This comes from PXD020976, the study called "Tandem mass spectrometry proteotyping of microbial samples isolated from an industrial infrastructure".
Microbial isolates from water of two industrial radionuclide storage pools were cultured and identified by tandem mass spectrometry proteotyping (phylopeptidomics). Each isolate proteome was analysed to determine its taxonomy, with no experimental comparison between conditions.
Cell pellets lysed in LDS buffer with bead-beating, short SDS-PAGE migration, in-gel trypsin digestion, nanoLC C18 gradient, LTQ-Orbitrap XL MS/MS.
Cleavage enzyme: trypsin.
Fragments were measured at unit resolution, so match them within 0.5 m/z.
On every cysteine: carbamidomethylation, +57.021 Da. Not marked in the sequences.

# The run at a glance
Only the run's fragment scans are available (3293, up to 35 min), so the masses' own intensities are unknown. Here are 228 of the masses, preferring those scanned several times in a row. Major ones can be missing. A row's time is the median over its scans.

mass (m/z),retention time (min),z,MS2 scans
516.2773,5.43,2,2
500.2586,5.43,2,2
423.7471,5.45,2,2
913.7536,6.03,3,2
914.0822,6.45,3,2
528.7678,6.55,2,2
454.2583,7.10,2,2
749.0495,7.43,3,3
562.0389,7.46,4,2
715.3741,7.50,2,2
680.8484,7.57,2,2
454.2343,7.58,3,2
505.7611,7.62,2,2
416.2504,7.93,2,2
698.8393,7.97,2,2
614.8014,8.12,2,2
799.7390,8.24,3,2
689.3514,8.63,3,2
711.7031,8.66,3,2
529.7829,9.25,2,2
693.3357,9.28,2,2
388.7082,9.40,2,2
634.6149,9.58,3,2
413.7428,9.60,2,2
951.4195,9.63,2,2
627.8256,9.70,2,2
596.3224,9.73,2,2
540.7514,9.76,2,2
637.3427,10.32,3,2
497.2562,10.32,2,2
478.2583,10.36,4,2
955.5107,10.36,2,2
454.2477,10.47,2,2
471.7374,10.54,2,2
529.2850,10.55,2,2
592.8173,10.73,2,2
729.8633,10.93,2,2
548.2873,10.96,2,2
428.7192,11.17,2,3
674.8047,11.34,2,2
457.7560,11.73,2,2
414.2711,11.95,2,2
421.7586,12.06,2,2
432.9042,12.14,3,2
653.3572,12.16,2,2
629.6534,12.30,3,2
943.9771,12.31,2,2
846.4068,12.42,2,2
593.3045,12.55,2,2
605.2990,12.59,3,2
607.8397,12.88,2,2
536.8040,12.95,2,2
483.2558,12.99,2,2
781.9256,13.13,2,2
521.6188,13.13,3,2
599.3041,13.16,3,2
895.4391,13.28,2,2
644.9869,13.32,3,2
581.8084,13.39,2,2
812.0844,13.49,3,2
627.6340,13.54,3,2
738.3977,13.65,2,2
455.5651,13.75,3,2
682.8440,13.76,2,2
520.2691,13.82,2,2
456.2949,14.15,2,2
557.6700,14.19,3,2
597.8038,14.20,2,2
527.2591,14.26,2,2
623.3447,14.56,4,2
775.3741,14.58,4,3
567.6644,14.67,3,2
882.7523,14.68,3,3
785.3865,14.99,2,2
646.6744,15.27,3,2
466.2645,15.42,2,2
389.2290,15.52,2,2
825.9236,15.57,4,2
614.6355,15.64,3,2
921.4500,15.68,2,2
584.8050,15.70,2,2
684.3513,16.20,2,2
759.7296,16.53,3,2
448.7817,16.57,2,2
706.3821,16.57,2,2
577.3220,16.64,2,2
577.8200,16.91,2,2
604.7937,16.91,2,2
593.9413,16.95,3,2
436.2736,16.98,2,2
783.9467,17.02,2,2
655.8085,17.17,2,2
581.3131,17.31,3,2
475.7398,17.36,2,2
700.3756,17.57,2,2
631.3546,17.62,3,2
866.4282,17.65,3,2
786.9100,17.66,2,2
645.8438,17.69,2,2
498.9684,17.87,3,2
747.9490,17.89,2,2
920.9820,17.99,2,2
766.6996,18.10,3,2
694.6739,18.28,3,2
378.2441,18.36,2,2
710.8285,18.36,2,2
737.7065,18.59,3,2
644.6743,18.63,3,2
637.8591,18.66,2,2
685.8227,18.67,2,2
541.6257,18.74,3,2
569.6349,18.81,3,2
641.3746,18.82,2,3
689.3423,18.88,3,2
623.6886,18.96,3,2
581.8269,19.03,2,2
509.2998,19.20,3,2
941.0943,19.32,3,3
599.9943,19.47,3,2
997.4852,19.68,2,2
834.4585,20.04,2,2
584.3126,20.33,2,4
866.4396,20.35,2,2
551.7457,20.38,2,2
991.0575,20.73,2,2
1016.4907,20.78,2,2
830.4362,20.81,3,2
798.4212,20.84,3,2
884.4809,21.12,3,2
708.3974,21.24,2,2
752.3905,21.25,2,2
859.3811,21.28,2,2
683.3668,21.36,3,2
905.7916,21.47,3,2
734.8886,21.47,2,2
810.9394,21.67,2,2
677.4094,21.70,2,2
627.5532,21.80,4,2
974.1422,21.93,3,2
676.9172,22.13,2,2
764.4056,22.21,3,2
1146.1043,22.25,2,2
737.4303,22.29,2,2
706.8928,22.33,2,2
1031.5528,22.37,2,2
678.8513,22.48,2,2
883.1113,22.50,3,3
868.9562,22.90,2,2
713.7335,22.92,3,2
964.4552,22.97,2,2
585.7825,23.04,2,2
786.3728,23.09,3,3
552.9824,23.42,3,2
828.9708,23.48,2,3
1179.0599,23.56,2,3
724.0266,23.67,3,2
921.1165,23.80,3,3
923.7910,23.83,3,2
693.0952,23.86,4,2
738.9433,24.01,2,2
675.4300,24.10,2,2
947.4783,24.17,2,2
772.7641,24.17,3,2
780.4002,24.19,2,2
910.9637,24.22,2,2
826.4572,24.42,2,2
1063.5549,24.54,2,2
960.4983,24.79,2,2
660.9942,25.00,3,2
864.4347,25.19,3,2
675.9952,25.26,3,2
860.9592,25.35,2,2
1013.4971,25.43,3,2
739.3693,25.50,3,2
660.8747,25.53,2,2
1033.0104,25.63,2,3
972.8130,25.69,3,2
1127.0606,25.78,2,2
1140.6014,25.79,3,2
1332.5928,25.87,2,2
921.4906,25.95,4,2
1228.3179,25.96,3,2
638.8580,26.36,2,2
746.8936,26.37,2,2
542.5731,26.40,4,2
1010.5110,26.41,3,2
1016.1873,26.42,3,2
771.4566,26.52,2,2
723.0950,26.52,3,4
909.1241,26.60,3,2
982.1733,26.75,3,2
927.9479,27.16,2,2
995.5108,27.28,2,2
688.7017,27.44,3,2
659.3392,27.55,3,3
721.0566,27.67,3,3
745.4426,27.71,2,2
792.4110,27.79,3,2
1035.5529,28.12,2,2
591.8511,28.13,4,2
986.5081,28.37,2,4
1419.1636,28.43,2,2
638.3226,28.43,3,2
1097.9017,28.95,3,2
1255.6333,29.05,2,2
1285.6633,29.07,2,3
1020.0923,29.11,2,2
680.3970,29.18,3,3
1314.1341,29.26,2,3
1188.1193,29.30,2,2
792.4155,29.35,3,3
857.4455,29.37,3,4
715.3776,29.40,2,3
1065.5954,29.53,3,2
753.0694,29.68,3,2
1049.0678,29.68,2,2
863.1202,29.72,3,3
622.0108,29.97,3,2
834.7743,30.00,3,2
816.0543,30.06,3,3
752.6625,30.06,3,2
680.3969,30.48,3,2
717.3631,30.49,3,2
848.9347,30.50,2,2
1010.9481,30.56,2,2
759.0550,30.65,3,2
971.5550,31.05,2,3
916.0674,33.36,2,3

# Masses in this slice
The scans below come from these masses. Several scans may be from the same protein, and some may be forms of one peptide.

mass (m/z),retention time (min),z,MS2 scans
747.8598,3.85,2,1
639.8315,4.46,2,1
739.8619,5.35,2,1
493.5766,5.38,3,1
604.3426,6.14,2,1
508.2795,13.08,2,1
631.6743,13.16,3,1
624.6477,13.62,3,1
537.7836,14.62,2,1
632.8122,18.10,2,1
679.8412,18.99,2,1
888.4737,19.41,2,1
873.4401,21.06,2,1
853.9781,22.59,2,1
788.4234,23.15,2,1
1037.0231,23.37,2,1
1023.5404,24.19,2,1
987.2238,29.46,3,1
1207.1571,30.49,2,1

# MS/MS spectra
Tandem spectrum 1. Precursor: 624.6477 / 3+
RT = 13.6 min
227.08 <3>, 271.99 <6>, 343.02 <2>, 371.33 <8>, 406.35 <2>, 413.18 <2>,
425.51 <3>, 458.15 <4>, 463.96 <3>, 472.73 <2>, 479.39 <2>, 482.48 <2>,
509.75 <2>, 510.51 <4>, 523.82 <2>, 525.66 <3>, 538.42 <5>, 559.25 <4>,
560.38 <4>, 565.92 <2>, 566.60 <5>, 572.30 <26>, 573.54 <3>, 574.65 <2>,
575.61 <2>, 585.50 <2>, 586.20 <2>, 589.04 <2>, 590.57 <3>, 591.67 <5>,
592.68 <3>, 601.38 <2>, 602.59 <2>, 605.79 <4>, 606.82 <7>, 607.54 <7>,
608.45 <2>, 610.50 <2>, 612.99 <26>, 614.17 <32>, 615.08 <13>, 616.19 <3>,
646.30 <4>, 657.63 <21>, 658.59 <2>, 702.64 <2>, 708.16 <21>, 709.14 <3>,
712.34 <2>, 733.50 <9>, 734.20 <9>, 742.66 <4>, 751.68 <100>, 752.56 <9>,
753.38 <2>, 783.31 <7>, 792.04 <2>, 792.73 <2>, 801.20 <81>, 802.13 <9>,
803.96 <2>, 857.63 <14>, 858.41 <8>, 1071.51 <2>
Fragment ions: y9++ (585.50); y10++ (614.17); y11++ (657.63); y12++ (708.16); y13++ (751.68); y14++ (801.20); y15++ (857.63); y15+++ (572.30); b3+ (271.99); b4+ (371.33); b5+ (458.15); b6+ (559.25); b7+ (646.30)
ID: SAIVSTSGNEDCHIILR
Est. probability: 98%
Protein: Phospho-2-dehydro-3-deoxyheptonate aldolase (aroG, A0AA86JIM9, Limnobacter thiooxidans)

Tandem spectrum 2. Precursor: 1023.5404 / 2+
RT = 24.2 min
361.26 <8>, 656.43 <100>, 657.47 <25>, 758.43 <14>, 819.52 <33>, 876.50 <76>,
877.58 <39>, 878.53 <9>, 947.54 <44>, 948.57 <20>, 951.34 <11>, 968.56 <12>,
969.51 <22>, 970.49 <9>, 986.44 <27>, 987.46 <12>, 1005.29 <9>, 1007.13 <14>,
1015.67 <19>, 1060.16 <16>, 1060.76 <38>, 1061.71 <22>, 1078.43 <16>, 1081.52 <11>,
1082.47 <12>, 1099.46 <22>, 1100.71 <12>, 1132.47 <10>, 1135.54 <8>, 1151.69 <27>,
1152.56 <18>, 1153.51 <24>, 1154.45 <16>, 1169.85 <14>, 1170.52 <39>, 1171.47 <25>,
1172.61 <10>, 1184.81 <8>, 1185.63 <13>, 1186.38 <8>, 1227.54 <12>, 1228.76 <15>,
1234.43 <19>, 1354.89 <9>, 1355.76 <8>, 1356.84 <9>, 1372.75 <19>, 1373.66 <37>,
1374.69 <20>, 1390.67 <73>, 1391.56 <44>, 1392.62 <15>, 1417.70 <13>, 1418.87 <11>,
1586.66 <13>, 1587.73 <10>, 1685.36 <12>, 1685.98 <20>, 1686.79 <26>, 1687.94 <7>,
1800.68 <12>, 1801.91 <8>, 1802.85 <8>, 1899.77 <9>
Fragment ions: y3+ (361.26); y6+ (656.43); y7+ (819.52); y8+ (876.50); y9+ (947.54); y10+ (1060.76); y14+ (1417.70); b10+ (986.44); b11+ (1099.46); b12+ (1170.52); b13+ (1227.54); b14+ (1390.67); b17+ (1685.98); b10-H2O+ (968.56); b10-NH3+ (969.51); b11-H2O+ (1081.52); b11-NH3+ (1082.47); b12-NH3+ (1153.51); b14-H2O+ (1372.75); b14-NH3+ (1373.66); y6+ iso1 (657.47); y8+ iso1 (877.58); y9+ iso1 (948.57); b10-NH3+ iso1 (970.49); b10+ iso1 (987.46); y10+ iso1 (1061.71); b12-NH3+ iso1 (1154.45); b12+ iso1 (1171.47); b14-NH3+ iso1 (1374.69); b14+ iso1 (1391.56); y14+ iso1 (1418.87); b17+ iso1 (1686.79)
ID: GIEESLSNGVLAGYPVVDVK
Est. probability: 99%
Protein: Elongation factor G (fusA, A0AA86J1K8, Limnobacter thiooxidans)

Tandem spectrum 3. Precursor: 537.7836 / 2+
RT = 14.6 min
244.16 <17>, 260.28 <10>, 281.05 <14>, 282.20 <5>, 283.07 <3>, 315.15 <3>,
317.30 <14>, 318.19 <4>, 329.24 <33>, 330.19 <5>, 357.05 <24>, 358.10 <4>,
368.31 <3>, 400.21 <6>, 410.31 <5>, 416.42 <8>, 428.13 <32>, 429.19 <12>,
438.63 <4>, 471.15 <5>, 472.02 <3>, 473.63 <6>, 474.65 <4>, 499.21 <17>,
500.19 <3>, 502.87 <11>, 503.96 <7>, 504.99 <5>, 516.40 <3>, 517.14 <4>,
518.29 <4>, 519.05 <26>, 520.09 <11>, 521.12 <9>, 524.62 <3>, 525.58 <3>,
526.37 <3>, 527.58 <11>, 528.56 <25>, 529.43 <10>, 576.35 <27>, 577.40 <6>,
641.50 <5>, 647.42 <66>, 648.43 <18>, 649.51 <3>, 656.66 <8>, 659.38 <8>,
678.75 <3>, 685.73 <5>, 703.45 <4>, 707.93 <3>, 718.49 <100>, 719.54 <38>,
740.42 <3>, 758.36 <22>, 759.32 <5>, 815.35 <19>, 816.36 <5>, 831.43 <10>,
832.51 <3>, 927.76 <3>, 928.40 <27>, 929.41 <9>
Fragment ions: y2+ (260.28); y3+ (317.30); y5+ (576.35); y6+ (647.42); y7+ (718.49); y8+ (831.43); b3+ (244.16); b4+ (357.05); b5+ (428.13); b6+ (499.21); b7+ (659.38); b8+ (758.36); b9+ (815.35); b10+ (928.40); b5-H2O+ (410.31); b8-H2O+ (740.42); a4+ (329.24); b4+ iso1 (358.10); b5+ iso1 (429.19); b6+ iso1 (500.19); y5+ iso1 (577.40); y6+ iso1 (648.43); y7+ iso1 (719.54); b8+ iso1 (759.32); b9+ iso1 (816.36); y8+ iso1 (832.51); b10+ iso1 (929.41)
ID: AGDIAACVGLK
Est. probability: 98%
Protein: Elongation factor G (fusA, A0AA86J1K8, Limnobacter thiooxidans)

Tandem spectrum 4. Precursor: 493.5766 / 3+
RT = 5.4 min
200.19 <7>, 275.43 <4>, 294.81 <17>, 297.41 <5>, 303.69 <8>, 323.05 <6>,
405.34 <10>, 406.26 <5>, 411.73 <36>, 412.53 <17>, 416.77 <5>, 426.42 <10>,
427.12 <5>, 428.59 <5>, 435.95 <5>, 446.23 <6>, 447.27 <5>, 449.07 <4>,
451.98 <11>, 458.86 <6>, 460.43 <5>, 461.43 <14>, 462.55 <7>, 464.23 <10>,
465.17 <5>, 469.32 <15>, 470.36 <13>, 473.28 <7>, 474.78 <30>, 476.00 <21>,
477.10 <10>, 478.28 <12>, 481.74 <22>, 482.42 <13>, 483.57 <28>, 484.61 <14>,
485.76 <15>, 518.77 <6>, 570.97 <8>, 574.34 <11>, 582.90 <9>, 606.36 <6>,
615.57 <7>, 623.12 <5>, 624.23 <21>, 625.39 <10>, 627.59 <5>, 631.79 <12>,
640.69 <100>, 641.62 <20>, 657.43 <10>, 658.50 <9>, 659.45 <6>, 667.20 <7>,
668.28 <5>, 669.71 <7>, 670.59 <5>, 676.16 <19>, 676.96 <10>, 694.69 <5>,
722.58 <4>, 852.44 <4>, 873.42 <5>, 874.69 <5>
Fragment ions: y5+ (606.36); y5++ (303.69); y7++ (411.73); y8++ (469.32); y9++ (518.77); y10++ (582.90); y11++ (640.69); b2+ (200.19); b6+ (657.43); b8+ (873.42)
ID: AKDQVDTDEAMKK
Est. probability: 98%
Protein: 30S ribosomal protein S1 (rpsA, A0AA86IXW2, Limnobacter thiooxidans)

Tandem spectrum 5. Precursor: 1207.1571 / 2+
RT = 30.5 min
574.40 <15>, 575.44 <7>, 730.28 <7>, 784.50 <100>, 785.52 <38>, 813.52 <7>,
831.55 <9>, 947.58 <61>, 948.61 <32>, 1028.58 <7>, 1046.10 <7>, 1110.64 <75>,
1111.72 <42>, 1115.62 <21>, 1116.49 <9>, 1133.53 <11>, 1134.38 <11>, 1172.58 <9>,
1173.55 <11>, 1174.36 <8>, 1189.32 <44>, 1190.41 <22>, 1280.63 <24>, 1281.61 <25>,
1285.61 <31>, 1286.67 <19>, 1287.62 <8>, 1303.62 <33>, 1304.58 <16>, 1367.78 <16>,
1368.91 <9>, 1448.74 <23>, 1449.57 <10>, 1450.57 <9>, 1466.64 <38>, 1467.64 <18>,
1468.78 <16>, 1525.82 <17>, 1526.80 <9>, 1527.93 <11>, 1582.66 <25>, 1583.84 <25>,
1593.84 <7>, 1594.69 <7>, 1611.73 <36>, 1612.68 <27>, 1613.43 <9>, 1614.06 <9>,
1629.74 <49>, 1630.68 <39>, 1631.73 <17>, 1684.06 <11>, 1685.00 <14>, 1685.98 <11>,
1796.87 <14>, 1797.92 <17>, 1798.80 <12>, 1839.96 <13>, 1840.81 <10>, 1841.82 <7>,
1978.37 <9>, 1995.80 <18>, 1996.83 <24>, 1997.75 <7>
Fragment ions: y6+ (574.40); y8+ (784.50); y9+ (947.58); y10+ (1110.64); y12+ (1280.63); y13+ (1367.78); y15+ (1525.82); y16+ (1582.66); y17+ (1684.06); y18+ (1796.87); b6+ (730.28); b7+ (831.55); b11+ (1133.53); b13+ (1303.62); b14+ (1466.64); b15+ (1629.74); b17+ (1839.96); b19+ (1995.80); b7-H2O+ (813.52); b10-H2O+ (1028.58); b11-H2O+ (1115.62); b12-H2O+ (1172.58); b12-NH3+ (1173.55); b13-H2O+ (1285.61); b14-H2O+ (1448.74); b15-H2O+ (1611.73); y6+ iso1 (575.44); y8+ iso1 (785.52); y9+ iso1 (948.61); y10+ iso1 (1111.72); b12-NH3+ iso1 (1174.36); b13+ iso1 (1304.58); y13+ iso1 (1368.91); b14-H2O+ iso1 (1449.57); b14+ iso1 (1467.64); y15+ iso1 (1526.80); y16+ iso1 (1583.84); b15+ iso1 (1630.68); y17+ iso1 (1685.00); y18+ iso1 (1797.92); b17+ iso1 (1840.81); b19+ iso1 (1996.83)
ID: EFINILTGGTSGIYYPIGVALSK
Est. probability: 99%
Protein: TAXI family TRAP transporter solute-binding subunit (RGQ30_09390, A0AA86MAW4, Limnobacter thiooxidans)

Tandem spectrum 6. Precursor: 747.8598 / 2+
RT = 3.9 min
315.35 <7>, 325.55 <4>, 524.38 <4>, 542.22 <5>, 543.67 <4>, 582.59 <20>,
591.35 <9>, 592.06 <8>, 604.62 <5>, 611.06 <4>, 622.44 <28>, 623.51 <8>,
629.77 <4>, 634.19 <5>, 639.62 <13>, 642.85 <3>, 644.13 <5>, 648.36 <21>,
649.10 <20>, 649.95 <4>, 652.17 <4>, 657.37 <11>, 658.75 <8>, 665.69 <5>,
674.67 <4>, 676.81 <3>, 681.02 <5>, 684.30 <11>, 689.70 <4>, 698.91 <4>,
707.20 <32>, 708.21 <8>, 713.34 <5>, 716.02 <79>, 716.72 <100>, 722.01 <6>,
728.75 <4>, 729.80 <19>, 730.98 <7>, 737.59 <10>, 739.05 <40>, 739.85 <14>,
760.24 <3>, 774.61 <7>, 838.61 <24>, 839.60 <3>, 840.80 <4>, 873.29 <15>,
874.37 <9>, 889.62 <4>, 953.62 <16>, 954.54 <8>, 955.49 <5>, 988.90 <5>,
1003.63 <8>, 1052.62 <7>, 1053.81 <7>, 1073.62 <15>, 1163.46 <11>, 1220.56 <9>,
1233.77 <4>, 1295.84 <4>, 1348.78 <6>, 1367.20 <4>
Compared with scan 4, this peptide measures about 16.00 Da heavier. The peaks in common include scan 4's b6+ and b8+. Shifted by that mass, divided by the ion's charge: that scan's y5+ to 622.44, y11++ to 648.36.
Fragment ions: y5+ (622.44); y6+ (737.59); y7+ (838.61); y8+ (953.62); y9+ (1052.62); y11+ (1295.84); y11++ (648.36); b3+ (315.35); b5+ (542.22); b6+ (657.37); b8+ (873.29); b10+ (1073.62); b11+ (1220.56); b12+ (1348.78); b5-H2O+ (524.38); y11-H2O++ or b6-H2O+ (639.62); p-H2O++ (739.05); y5+ iso1 (623.51); y7+ iso1 (839.60); b8+ iso1 (874.37); y8+ iso1 (954.54)
ID: AKDQVDTDEAM[Oxidation]KK
Est. probability: 98%
Protein: 30S ribosomal protein S1 (rpsA, A0AA86IXW2, Limnobacter thiooxidans)

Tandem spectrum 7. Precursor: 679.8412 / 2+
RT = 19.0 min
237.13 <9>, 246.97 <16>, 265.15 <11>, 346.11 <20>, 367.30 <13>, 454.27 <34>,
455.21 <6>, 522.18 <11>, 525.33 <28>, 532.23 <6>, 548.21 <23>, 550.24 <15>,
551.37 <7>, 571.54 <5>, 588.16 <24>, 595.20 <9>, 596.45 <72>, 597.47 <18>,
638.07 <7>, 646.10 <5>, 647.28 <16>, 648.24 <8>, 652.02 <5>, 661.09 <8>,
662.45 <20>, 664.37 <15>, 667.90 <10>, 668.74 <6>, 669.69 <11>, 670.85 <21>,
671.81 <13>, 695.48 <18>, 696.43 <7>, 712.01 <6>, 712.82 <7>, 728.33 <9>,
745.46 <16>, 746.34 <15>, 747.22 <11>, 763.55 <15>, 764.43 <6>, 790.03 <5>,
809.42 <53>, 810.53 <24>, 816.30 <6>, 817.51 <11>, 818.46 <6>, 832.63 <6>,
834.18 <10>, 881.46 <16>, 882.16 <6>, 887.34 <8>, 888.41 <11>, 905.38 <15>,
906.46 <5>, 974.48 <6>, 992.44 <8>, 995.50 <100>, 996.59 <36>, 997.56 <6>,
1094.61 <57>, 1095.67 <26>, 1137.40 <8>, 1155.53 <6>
Fragment ions: y3+ (367.30); y4+ (454.27); y5+ (525.33); y6+ (596.45); y7+ (695.48); y8+ (809.42); y9+ (995.50); y10+ (1094.61); b2+ (265.15); b4+ (550.24); b5+ (664.37); b6+ (763.55); b8+ (905.38); b9+ (992.44); b10+ (1155.53); b4-H2O+ (532.23); b5-NH3+ (647.28); b6-H2O+ (745.46); b7-H2O+ (816.30); b7-NH3+ (817.51); b8-NH3+ (888.41); b9-H2O+ (974.48); a2+ (237.13); p-H2O++ (670.85); y4+ iso1 (455.21); b4+ iso1 (551.37); y6+ iso1 (597.47); b5-NH3+ iso1 (648.24); y7+ iso1 (696.43); b6+ iso1 (764.43); y8+ iso1 (810.53); b7-NH3+ iso1 (818.46); b8+ iso1 (906.46); y9+ iso1 (996.59); y10+ iso1 (1095.67)
ID: YTVWNVAASYGK
Est. probability: 99%
Protein: Glutamine synthetase (glnA, A0AA86JF60, Limnobacter thiooxidans)

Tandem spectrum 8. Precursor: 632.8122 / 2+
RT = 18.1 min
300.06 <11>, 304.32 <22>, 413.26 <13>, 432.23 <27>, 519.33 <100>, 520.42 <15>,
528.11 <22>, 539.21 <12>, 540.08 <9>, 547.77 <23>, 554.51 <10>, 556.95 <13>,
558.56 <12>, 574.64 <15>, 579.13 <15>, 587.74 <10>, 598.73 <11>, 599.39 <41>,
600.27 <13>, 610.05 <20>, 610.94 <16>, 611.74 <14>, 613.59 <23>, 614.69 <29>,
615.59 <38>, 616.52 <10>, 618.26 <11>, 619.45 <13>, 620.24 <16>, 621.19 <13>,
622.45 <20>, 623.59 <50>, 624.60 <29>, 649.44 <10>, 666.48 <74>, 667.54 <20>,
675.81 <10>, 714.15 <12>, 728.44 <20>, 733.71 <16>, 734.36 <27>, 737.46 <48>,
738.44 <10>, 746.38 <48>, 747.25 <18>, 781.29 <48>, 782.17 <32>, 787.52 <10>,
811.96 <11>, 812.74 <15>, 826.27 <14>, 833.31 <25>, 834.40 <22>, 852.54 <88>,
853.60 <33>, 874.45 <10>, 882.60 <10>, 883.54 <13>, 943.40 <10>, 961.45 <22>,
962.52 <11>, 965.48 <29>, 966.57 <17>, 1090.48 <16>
Fragment ions: y2+ (304.32); y3+ (432.23); y4+ (519.33); y5+ (666.48); y6+ (737.46); y7+ (852.54); y8+ (965.48); y9++ (547.77); b3+ (300.06); b4+ (413.26); b5+ (528.11); b6+ (599.39); b7+ (746.38); b8+ (833.31); b9+ (961.45); b10+ (1090.48); b7-H2O+ (728.44); b9-H2O+ (943.40); p-H2O++ (623.59); y4+ iso1 (520.42); b6+ iso1 (600.27); y5+ iso1 (667.54); y6+ iso1 (738.44); b7+ iso1 (747.25); y7+ iso1 (853.60); b9+ iso1 (962.52); y8+ iso1 (966.57)
ID: GLEIDAFSQER
Est. probability: 99%
Protein: Malate dehydrogenase (mdh, A0AA86J7F2, Limnobacter thiooxidans)

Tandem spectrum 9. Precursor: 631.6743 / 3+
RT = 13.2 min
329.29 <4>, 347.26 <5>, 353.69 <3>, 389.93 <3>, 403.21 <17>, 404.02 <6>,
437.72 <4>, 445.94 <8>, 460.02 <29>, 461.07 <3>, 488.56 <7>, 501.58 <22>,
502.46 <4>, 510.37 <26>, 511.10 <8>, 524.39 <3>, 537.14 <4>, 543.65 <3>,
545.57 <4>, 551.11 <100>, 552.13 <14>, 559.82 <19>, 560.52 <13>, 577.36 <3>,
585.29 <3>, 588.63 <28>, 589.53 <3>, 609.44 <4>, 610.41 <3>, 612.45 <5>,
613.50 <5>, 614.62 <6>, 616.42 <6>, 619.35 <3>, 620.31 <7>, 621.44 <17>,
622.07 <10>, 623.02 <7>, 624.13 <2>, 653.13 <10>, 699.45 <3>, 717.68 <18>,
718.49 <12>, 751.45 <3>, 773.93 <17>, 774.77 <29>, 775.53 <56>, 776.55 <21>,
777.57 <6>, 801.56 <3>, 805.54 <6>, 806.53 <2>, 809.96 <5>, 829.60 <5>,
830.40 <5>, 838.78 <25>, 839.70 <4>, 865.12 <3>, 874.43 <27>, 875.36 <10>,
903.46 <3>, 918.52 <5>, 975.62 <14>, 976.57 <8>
Fragment ions: y3+ (347.26); y6+ (718.49); y7+ (775.53); y9+ (975.62); b5+ (577.36); b7+ (805.54); b8+ (918.52); b8++ (460.02); b9++ (510.37); b11++ (588.63); b12++ (653.13); b13++ (717.68); b14++ (773.93); b15++ (838.78); y3-H2O+ (329.29); b9-H2O++ (501.58); b10-H2O++ (551.11); y8+ or b16++ (874.43); y7+ iso1 (776.55); b7+ iso1 (806.53); y9+ iso1 (976.57)
ID: VRHPSEVLTVGEEIEAK
Est. probability: 98%
Protein: 30S ribosomal protein S1 (rpsA, A0AA86IXW2, Limnobacter thiooxidans)

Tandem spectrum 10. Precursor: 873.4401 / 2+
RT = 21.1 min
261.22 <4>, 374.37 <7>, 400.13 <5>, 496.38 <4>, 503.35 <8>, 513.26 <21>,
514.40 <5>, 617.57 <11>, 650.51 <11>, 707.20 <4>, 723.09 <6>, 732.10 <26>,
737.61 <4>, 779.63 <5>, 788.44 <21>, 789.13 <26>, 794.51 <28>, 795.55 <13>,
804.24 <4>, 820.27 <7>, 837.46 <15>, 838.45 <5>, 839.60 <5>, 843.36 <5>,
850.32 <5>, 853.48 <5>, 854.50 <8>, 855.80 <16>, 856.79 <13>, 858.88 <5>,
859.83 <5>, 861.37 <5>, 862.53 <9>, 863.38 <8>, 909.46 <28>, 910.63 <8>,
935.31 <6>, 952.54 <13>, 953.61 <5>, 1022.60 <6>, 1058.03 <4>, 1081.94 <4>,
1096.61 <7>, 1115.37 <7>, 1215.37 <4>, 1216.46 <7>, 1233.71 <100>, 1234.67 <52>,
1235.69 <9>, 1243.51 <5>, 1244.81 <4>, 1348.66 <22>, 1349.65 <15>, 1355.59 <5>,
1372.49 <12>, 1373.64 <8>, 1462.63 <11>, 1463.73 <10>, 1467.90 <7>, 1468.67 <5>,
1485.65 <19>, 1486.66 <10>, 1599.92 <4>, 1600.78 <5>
Fragment ions: y2+ (261.22); y3+ (374.37); y11+ (1233.71); y11++ (617.57); y12+ (1348.66); y13+ (1462.63); y13++ (732.10); y14++ (788.44); b5+ (513.26); b8+ (838.45); b13+ (1372.49); b14+ (1485.65); b7-H2O+ (707.20); b13-NH3+ (1355.59); b5+ iso1 (514.40); y11+ iso1 (1234.67); y12+ iso1 (1349.65); b13+ iso1 (1373.64); y13+ iso1 (1463.73); b14+ iso1 (1486.66)
ID: GLINDPDLDGSFQINK
Est. probability: 95%
Protein: Phospho-2-dehydro-3-deoxyheptonate aldolase (aroG, A0AA86JIM9, Limnobacter thiooxidans)

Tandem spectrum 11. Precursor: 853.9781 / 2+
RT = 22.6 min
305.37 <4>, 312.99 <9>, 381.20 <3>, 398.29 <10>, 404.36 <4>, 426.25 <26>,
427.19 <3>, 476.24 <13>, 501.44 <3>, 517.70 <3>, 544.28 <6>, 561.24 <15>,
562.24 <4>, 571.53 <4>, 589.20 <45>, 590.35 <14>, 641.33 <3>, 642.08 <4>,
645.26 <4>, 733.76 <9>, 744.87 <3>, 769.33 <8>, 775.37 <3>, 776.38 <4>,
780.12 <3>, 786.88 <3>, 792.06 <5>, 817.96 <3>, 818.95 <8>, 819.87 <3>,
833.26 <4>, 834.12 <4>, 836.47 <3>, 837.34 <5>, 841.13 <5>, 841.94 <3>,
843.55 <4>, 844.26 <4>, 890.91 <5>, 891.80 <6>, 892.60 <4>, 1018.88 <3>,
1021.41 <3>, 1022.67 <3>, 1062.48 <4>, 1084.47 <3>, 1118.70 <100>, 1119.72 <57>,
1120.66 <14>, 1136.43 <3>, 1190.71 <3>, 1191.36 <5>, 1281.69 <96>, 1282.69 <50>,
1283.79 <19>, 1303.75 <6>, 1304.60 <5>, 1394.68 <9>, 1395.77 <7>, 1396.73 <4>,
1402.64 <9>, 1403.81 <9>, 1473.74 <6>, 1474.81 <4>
Fragment ions: y4+ (404.36); y6+ (645.26); y9+ (1021.41); y10+ (1118.70); y11+ (1281.69); y11++ (641.33); y12+ (1394.68); y13++ (733.76); b4+ (312.99); b5+ (426.25); b6+ (589.20); b10+ (1062.48); b11+ (1190.71); b12+ (1303.75); b13+ (1402.64); b14+ (1473.74); a5+ (398.29); a6+ (561.24); b5+ iso1 (427.19); b6+ iso1 (590.35); y10+ iso1 (1119.72); y11+ iso1 (1282.69); b12+ iso1 (1304.60); y12+ iso1 (1395.77); b13+ iso1 (1403.81); b14+ iso1 (1474.81)
ID: GIAAIYPNYVQIVASK
Est. probability: 99%
Protein: TAXI family TRAP transporter solute-binding subunit (RGQ30_09390, A0AA86MAW4, Limnobacter thiooxidans)

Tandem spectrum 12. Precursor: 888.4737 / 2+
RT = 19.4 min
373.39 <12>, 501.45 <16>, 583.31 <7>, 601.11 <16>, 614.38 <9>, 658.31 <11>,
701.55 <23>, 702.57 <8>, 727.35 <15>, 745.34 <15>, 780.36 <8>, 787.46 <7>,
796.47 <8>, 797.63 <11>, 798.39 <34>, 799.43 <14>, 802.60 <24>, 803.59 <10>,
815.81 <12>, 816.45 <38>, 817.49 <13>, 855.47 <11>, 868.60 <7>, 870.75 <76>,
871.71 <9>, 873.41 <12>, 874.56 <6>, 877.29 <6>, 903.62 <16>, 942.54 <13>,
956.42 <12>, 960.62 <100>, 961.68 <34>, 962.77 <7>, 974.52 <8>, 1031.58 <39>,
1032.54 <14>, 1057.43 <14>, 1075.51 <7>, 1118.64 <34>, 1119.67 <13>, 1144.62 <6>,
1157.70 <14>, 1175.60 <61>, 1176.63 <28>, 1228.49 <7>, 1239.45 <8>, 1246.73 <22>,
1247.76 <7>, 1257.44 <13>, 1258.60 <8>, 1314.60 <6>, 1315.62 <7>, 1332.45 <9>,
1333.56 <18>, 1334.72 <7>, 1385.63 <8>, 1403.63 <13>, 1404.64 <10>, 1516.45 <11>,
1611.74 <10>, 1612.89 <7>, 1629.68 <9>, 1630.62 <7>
Fragment ions: y3+ (373.39); y5+ (501.45); y6+ (614.38); y7+ (701.55); y8+ (802.60); y9+ (903.62); y10+ (960.62); y11+ (1031.58); y12+ (1118.64); y13+ (1175.60); y14+ (1246.73); y15+ (1333.56); y17++ (796.47); b6+ (601.11); b7+ (658.31); b8+ (745.34); b9+ (816.45); b10+ (873.41); b11+ (974.52); b12+ (1075.51); b15+ (1332.45); b16+ (1403.63); b18+ (1629.68); y10-H2O+ (942.54); y13-H2O+ (1157.70); y17-H2O++ (787.46); b6-H2O+ (583.31); b8-H2O+ (727.35); b9-H2O+ (798.39); b10-H2O+ (855.47); b11-H2O+ (956.42); b12-H2O+ (1057.43); b13-H2O+ (1144.62); b15-H2O+ (1314.60); b16-H2O+ (1385.63); b18-H2O+ (1611.74); y7+ iso1 (702.57); b9-H2O+ iso1 (799.43); y8+ iso1 (803.59); b9+ iso1 (817.49); b10+ iso1 (874.56); y10+ iso1 (961.68); y11+ iso1 (1032.54); y12+ iso1 (1119.67); y13+ iso1 (1176.63); y14+ iso1 (1247.76); y15+ iso1 (1334.72); b16+ iso1 (1404.64); b18-H2O+ iso1 (1612.89); b18+ iso1 (1630.62)
ID: IAEESAGSAGTTSLGALLK
Est. probability: 99%
Protein: 30S ribosomal protein S1 (rpsA, A0AA86IXW2, Limnobacter thiooxidans)

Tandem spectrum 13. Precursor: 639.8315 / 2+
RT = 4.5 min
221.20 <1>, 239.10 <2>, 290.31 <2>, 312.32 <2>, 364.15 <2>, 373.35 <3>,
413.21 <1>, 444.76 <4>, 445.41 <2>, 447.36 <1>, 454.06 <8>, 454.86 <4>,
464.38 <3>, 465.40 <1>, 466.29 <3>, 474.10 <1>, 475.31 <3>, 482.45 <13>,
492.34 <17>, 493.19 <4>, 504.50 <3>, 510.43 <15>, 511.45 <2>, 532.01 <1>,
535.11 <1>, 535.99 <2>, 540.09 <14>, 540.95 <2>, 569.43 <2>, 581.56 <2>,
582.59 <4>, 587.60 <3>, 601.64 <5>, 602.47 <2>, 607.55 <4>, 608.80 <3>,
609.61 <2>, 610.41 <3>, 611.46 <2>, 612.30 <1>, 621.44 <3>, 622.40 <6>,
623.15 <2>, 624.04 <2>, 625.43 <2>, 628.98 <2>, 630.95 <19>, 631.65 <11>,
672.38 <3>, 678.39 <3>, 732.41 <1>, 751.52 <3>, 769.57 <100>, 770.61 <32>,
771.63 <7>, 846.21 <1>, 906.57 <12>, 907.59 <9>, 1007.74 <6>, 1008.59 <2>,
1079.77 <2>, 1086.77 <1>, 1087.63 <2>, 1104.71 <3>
Fragment ions: y2+ (312.32); y5+ (601.64); y6+ (672.38); y7+ (769.57); y8+ (906.57); y8++ (454.06); y9+ (1007.74); y9++ (504.50); y10++ (540.09); b4+ (373.35); b5+ (510.43); b6+ (607.55); b7+ (678.39); b11+ (1104.71); y7-H2O+ (751.52); b5-H2O+ (492.34); a5+ (482.45); p-H2O++ (630.95); b5-H2O+ iso1 (493.19); b5+ iso1 (511.45); y5+ iso1 (602.47); y7+ iso1 (770.61); y9+ iso1 (1008.59)
ID: SLATHPASTTHR
Est. probability: 99%
Protein: Aminotransferase class I/II-fold pyridoxal phosphate-dependent enzyme (GJQ57_02655, A0A7X2L966, Ralstonia pickettii)

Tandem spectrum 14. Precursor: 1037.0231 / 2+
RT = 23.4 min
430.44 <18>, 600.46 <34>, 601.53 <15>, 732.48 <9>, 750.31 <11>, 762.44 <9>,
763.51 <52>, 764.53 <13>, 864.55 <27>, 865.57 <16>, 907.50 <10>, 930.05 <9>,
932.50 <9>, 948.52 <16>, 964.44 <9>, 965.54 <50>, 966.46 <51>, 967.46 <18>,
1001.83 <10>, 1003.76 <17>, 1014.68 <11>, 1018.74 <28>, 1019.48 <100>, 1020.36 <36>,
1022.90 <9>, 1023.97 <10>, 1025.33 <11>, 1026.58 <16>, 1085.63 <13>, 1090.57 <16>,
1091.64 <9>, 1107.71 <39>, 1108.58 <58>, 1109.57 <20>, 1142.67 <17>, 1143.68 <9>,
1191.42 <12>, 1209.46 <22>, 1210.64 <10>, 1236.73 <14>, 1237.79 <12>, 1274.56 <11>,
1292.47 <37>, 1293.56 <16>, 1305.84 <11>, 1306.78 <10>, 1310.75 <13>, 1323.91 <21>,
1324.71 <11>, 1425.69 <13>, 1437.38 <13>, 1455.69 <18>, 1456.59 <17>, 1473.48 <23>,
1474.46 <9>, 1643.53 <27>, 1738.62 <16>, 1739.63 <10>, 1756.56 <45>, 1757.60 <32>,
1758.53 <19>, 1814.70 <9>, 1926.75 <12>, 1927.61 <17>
Fragment ions: y4+ (430.44); y6+ (600.46); y7+ (763.51); y8+ (864.55); y9+ (965.54); y11+ (1107.71); y12+ (1236.73); y13+ (1323.91); y19++ (1001.83); b7+ (750.31); b9+ (966.46); b11+ (1108.58); b12+ (1209.46); b13+ (1310.75); b14+ (1473.48); y13-H2O+ (1305.84); b7-H2O+ (732.48); b10-H2O+ (1019.48); b12-H2O+ (1191.42); b13-H2O+ (1292.47); b14-H2O+ (1455.69); b9-H2O+ or y9-NH3+ (948.52); b11-H2O+ or y11-NH3+ (1090.57); y6+ iso1 (601.53); y7+ iso1 (764.53); y8+ iso1 (865.57); b9+ iso1 (967.46); b10-H2O+ iso1 (1020.36); b11+ iso1 (1109.57); b12+ iso1 (1210.64); y12+ iso1 (1237.79); b13-H2O+ iso1 (1293.56); y13-H2O+ iso1 (1306.78); b14-H2O+ iso1 (1456.59); b14+ iso1 (1474.46)
ID: ADIDYATSEAATTYGIIGIK
Est. probability: 99%
Protein: Small ribosomal subunit protein uS3 (rpsC, A0AA86J4V4, Limnobacter thiooxidans)

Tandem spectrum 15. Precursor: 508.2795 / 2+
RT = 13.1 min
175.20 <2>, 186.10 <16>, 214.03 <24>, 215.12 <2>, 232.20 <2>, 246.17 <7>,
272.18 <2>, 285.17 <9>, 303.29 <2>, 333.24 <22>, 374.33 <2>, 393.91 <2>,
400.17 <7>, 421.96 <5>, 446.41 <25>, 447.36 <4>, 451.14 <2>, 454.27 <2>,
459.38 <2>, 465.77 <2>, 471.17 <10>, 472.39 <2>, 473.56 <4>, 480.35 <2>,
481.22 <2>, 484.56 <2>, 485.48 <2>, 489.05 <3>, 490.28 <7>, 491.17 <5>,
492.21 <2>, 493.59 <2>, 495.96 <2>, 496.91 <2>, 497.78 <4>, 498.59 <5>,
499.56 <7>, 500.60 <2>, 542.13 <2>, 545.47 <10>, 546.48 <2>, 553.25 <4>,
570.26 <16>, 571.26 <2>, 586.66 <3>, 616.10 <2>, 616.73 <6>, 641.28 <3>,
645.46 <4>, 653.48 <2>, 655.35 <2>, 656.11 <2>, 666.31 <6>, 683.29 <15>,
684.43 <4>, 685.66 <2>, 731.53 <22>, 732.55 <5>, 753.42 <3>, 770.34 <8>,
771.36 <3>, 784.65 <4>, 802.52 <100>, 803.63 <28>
Fragment ions: y2+ (246.17); y3+ (333.24); y4+ (446.41); y5+ (545.47); y7+ (731.53); y8+ (802.52); b2+ (214.03); b3+ (285.17); b4+ (400.17); b5+ (471.17); b6+ (570.26); b7+ (683.29); b8+ (770.34); b6-NH3+ (553.25); b7-NH3+ (666.31); b8-NH3+ (753.42); a2+ (186.10); y4+ iso1 (447.36); y5+ iso1 (546.48); b6+ iso1 (571.26); b7+ iso1 (684.43); y7+ iso1 (732.55); b8+ iso1 (771.36); y8+ iso1 (803.63)
ID: NVADAVISAR
Est. probability: 98%
Protein: Elongation factor G (fusA, A0AA86J1K8, Limnobacter thiooxidans)

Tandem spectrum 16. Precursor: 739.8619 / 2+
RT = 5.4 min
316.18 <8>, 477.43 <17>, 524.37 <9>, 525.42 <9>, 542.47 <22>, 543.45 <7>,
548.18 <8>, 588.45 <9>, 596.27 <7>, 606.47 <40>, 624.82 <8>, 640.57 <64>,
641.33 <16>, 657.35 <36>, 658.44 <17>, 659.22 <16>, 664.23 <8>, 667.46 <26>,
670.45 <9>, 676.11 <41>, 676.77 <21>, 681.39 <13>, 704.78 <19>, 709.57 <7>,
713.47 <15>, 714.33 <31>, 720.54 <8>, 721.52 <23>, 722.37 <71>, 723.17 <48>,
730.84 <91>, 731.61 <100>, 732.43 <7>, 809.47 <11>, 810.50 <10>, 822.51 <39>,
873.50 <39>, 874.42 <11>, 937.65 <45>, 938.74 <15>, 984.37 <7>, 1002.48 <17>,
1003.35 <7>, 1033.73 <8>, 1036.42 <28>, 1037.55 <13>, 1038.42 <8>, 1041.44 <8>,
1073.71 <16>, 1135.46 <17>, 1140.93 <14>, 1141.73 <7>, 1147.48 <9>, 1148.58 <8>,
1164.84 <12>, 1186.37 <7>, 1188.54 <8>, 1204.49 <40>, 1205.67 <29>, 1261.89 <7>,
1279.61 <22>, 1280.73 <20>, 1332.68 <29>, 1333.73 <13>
The same neutral mass as scan 4, at another charge and at about the same time. Shared peaks include that scan's b6+, b8+, y5+ and y11++.
Fragment ions: y4+ (477.43); y5+ (606.47); y6+ (721.52); y7+ (822.51); y8+ (937.65); y9+ (1036.42); y10+ (1164.84); y11+ (1279.61); y11++ (640.57); b5+ (542.47); b6+ (657.35); b8+ (873.50); b9+ (1002.48); b10+ (1073.71); b11+ (1204.49); b12+ (1332.68); y5-H2O+ (588.45); b5-H2O+ (524.37); b5-NH3+ (525.42); b9-H2O+ (984.37); p-H2O++ (730.84); b5+ iso1 (543.45); b6+ iso1 (658.44); b8+ iso1 (874.42); y8+ iso1 (938.74); b9+ iso1 (1003.35); y9+ iso1 (1037.55); b11+ iso1 (1205.67); y11+ iso1 (1280.73); b12+ iso1 (1333.73)
ID: AKDQVDTDEAMKK
Est. probability: 99%
Protein: 30S ribosomal protein S1 (rpsA, A0AA86IXW2, Limnobacter thiooxidans)

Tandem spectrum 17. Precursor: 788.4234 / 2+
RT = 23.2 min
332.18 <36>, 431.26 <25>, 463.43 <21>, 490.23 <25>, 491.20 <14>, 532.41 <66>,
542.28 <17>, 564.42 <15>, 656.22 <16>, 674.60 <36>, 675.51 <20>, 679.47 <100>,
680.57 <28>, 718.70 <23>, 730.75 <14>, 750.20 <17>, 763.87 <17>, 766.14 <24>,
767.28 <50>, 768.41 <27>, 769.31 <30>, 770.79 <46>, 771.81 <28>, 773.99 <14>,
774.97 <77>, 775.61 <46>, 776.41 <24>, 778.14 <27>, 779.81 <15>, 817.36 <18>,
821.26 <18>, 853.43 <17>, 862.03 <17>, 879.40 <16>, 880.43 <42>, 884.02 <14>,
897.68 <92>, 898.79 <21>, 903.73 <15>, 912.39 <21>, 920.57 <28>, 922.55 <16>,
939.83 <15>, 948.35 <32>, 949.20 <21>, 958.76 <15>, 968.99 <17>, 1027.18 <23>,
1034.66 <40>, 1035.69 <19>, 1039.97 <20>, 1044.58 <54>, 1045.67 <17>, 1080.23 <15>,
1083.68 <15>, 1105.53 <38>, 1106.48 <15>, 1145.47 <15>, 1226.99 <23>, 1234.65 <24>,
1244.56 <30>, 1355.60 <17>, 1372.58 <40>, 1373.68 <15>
Fragment ions: y3+ (332.18); y4+ (431.26); y5+ (532.41); y6+ (679.47); y9+ (920.57); y10+ (1034.66); y11+ (1105.53); y12+ (1234.65); y13++ (674.60); b5+ (542.28); b6+ (656.22); b9+ (897.68); b10+ (1044.58); b11+ (1145.47); b12+ (1244.56); b13+ (1372.58); b9-H2O+ (879.40); y6+ iso1 (680.57); b9+ iso1 (898.79); y10+ iso1 (1035.69); b10+ iso1 (1045.67); y11+ iso1 (1106.48); b13+ iso1 (1373.68)
ID: DLLEANGAIFTVQGK
Est. probability: 99%
Protein: Malate dehydrogenase (mdh, A0AA86J7F2, Limnobacter thiooxidans)

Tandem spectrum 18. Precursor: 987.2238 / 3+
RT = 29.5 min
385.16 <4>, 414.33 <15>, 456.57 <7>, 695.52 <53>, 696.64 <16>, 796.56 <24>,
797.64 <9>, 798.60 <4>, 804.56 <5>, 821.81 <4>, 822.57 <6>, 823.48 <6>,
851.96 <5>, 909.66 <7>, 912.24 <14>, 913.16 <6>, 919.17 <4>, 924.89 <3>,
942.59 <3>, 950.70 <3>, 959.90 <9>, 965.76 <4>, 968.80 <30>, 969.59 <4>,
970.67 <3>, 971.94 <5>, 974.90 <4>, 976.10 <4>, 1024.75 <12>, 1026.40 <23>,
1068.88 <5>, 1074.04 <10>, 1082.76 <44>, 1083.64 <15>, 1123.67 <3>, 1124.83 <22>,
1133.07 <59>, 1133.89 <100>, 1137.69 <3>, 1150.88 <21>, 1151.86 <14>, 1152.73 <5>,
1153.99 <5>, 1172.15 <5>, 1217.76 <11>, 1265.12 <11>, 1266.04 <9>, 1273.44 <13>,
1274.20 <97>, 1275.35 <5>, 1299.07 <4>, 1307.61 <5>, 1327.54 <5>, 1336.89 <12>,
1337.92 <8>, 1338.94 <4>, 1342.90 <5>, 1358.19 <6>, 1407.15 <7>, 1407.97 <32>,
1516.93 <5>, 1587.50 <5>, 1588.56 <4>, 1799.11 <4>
Fragment ions: y4+ (414.33); y7+ (695.52); y8+ (796.56); y9+ (909.66); y10+ (1024.75); y11+ (1137.69); b17++ (912.24); b18++ (968.80); b19++ (1026.40); b20++ (1082.76); b21++ (1133.07); b20-H2O++ or b20-NH3++ (1074.04); b24-H2O++ or b24-NH3++ (1265.12); y7+ iso1 (696.64); y8+ iso1 (797.64)
ID: IANGDM[Oxidation]LGKDQPVILQLLDITPALPAVK
Est. probability: 90%
Protein: Malate dehydrogenase (mdh, A0AA86J7F2, Limnobacter thiooxidans)

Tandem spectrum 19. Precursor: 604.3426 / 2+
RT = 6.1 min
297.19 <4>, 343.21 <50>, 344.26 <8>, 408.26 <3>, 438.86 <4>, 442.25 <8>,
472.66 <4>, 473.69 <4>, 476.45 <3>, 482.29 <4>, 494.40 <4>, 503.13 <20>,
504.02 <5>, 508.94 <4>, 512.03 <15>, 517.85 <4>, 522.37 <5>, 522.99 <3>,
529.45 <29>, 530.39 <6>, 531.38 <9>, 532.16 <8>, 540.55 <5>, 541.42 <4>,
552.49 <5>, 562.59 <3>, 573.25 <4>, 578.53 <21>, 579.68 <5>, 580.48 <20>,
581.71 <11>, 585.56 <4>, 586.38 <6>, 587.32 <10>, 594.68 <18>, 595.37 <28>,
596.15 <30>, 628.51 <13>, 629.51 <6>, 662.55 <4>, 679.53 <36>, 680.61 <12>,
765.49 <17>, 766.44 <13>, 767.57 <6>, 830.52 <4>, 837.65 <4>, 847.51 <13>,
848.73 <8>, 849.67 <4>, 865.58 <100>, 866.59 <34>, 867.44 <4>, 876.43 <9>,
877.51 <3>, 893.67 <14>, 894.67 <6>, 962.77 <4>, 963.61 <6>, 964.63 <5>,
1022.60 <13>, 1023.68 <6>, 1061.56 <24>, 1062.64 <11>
Fragment ions: y3+ (343.21); y4+ (442.25); y5+ (529.45); y6+ (628.51); y7+ (765.49); y8+ (893.67); y9+ (1022.60); y9++ (512.03); b5+ (580.48); b6+ (679.53); b8+ (865.58); b9+ (962.77); b10+ (1061.56); b10++ (531.38); b3-H2O+ (297.19); b6-NH3+ (662.55); b8-H2O+ (847.51); p-H2O++ (595.37); y5+ iso1 (530.39); y6+ iso1 (629.51); b6+ iso1 (680.61); b8+ iso1 (866.59); y8+ iso1 (894.67); y9+ iso1 (1023.68); b10+ iso1 (1062.64)
ID: GKEQHVSVPVK
Est. probability: 99%
Protein: Glutamine synthetase (glnA, A0AA86JF60, Limnobacter thiooxidans)

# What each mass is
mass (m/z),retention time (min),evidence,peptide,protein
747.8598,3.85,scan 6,AKDQVDTDEAM[Oxidation]KK,rpsA
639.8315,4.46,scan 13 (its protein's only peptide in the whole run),SLATHPASTTHR,Aminotransferase class I/II-fold pyridoxal phosphate-dependent enzyme (A0A7X2L966) (rests on one peptide)
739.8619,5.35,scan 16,AKDQVDTDEAMKK,rpsA
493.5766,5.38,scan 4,AKDQVDTDEAMKK,rpsA
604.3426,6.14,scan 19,GKEQHVSVPVK,glnA
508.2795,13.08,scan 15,NVADAVISAR,fusA
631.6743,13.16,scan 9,VRHPSEVLTVGEEIEAK,rpsA
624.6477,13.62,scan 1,SAIVSTSGNEDCHIILR,aroG
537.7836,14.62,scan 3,AGDIAACVGLK,fusA
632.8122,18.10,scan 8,GLEIDAFSQER,mdh
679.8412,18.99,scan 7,YTVWNVAASYGK,glnA
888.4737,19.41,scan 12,IAEESAGSAGTTSLGALLK,rpsA
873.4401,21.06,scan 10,GLINDPDLDGSFQINK,aroG
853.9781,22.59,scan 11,GIAAIYPNYVQIVASK,TAXI family TRAP transporter solute-binding subunit (A0AA86MAW4)
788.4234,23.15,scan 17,DLLEANGAIFTVQGK,mdh
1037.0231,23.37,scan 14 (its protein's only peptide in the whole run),ADIDYATSEAATTYGIIGIK,rpsC (rests on one peptide)
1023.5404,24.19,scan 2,GIEESLSNGVLAGYPVVDVK,fusA
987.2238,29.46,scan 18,IANGDM[Oxidation]LGKDQPVILQLLDITPALPAVK,mdh
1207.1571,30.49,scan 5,EFINILTGGTSGIYYPIGVALSK,TAXI family TRAP transporter solute-binding subunit (A0AA86MAW4)

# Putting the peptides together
- Scans 1 and 10: 2 peptides of Phospho-2-dehydro-3-deoxyheptonate aldolase (aroG, A0AA86JIM9, Limnobacter thiooxidans). These scans cover residues 106-121 and 218-234 of its 354 residues.
- Scans 2, 3 and 15: 3 peptides of Elongation factor G (fusA, A0AA86J1K8, Limnobacter thiooxidans). These scans cover residues 377-387, 551-570 and 689-698 of its 700 residues.
- Scans 4, 6, 9, 12 and 16: 3 peptides of 30S ribosomal protein S1 (rpsA, A0AA86IXW2, Limnobacter thiooxidans). These scans cover residues 221-237 and 514-545 of its 552 residues.
- Scans 5 and 11: 2 peptides of TAXI family TRAP transporter solute-binding subunit (RGQ30_09390, A0AA86MAW4, Limnobacter thiooxidans). These scans cover residues 28-50 and 112-127 of its 318 residues.
- Scans 7 and 19: 2 peptides of Glutamine synthetase (glnA, A0AA86JF60, Limnobacter thiooxidans). These scans cover residues 28-38 and 242-253 of its 470 residues.
- Scans 8, 17 and 18: 3 peptides of Malate dehydrogenase (mdh, A0AA86J7F2, Limnobacter thiooxidans). These scans cover residues 25-52, 101-115 and 297-307 of its 328 residues.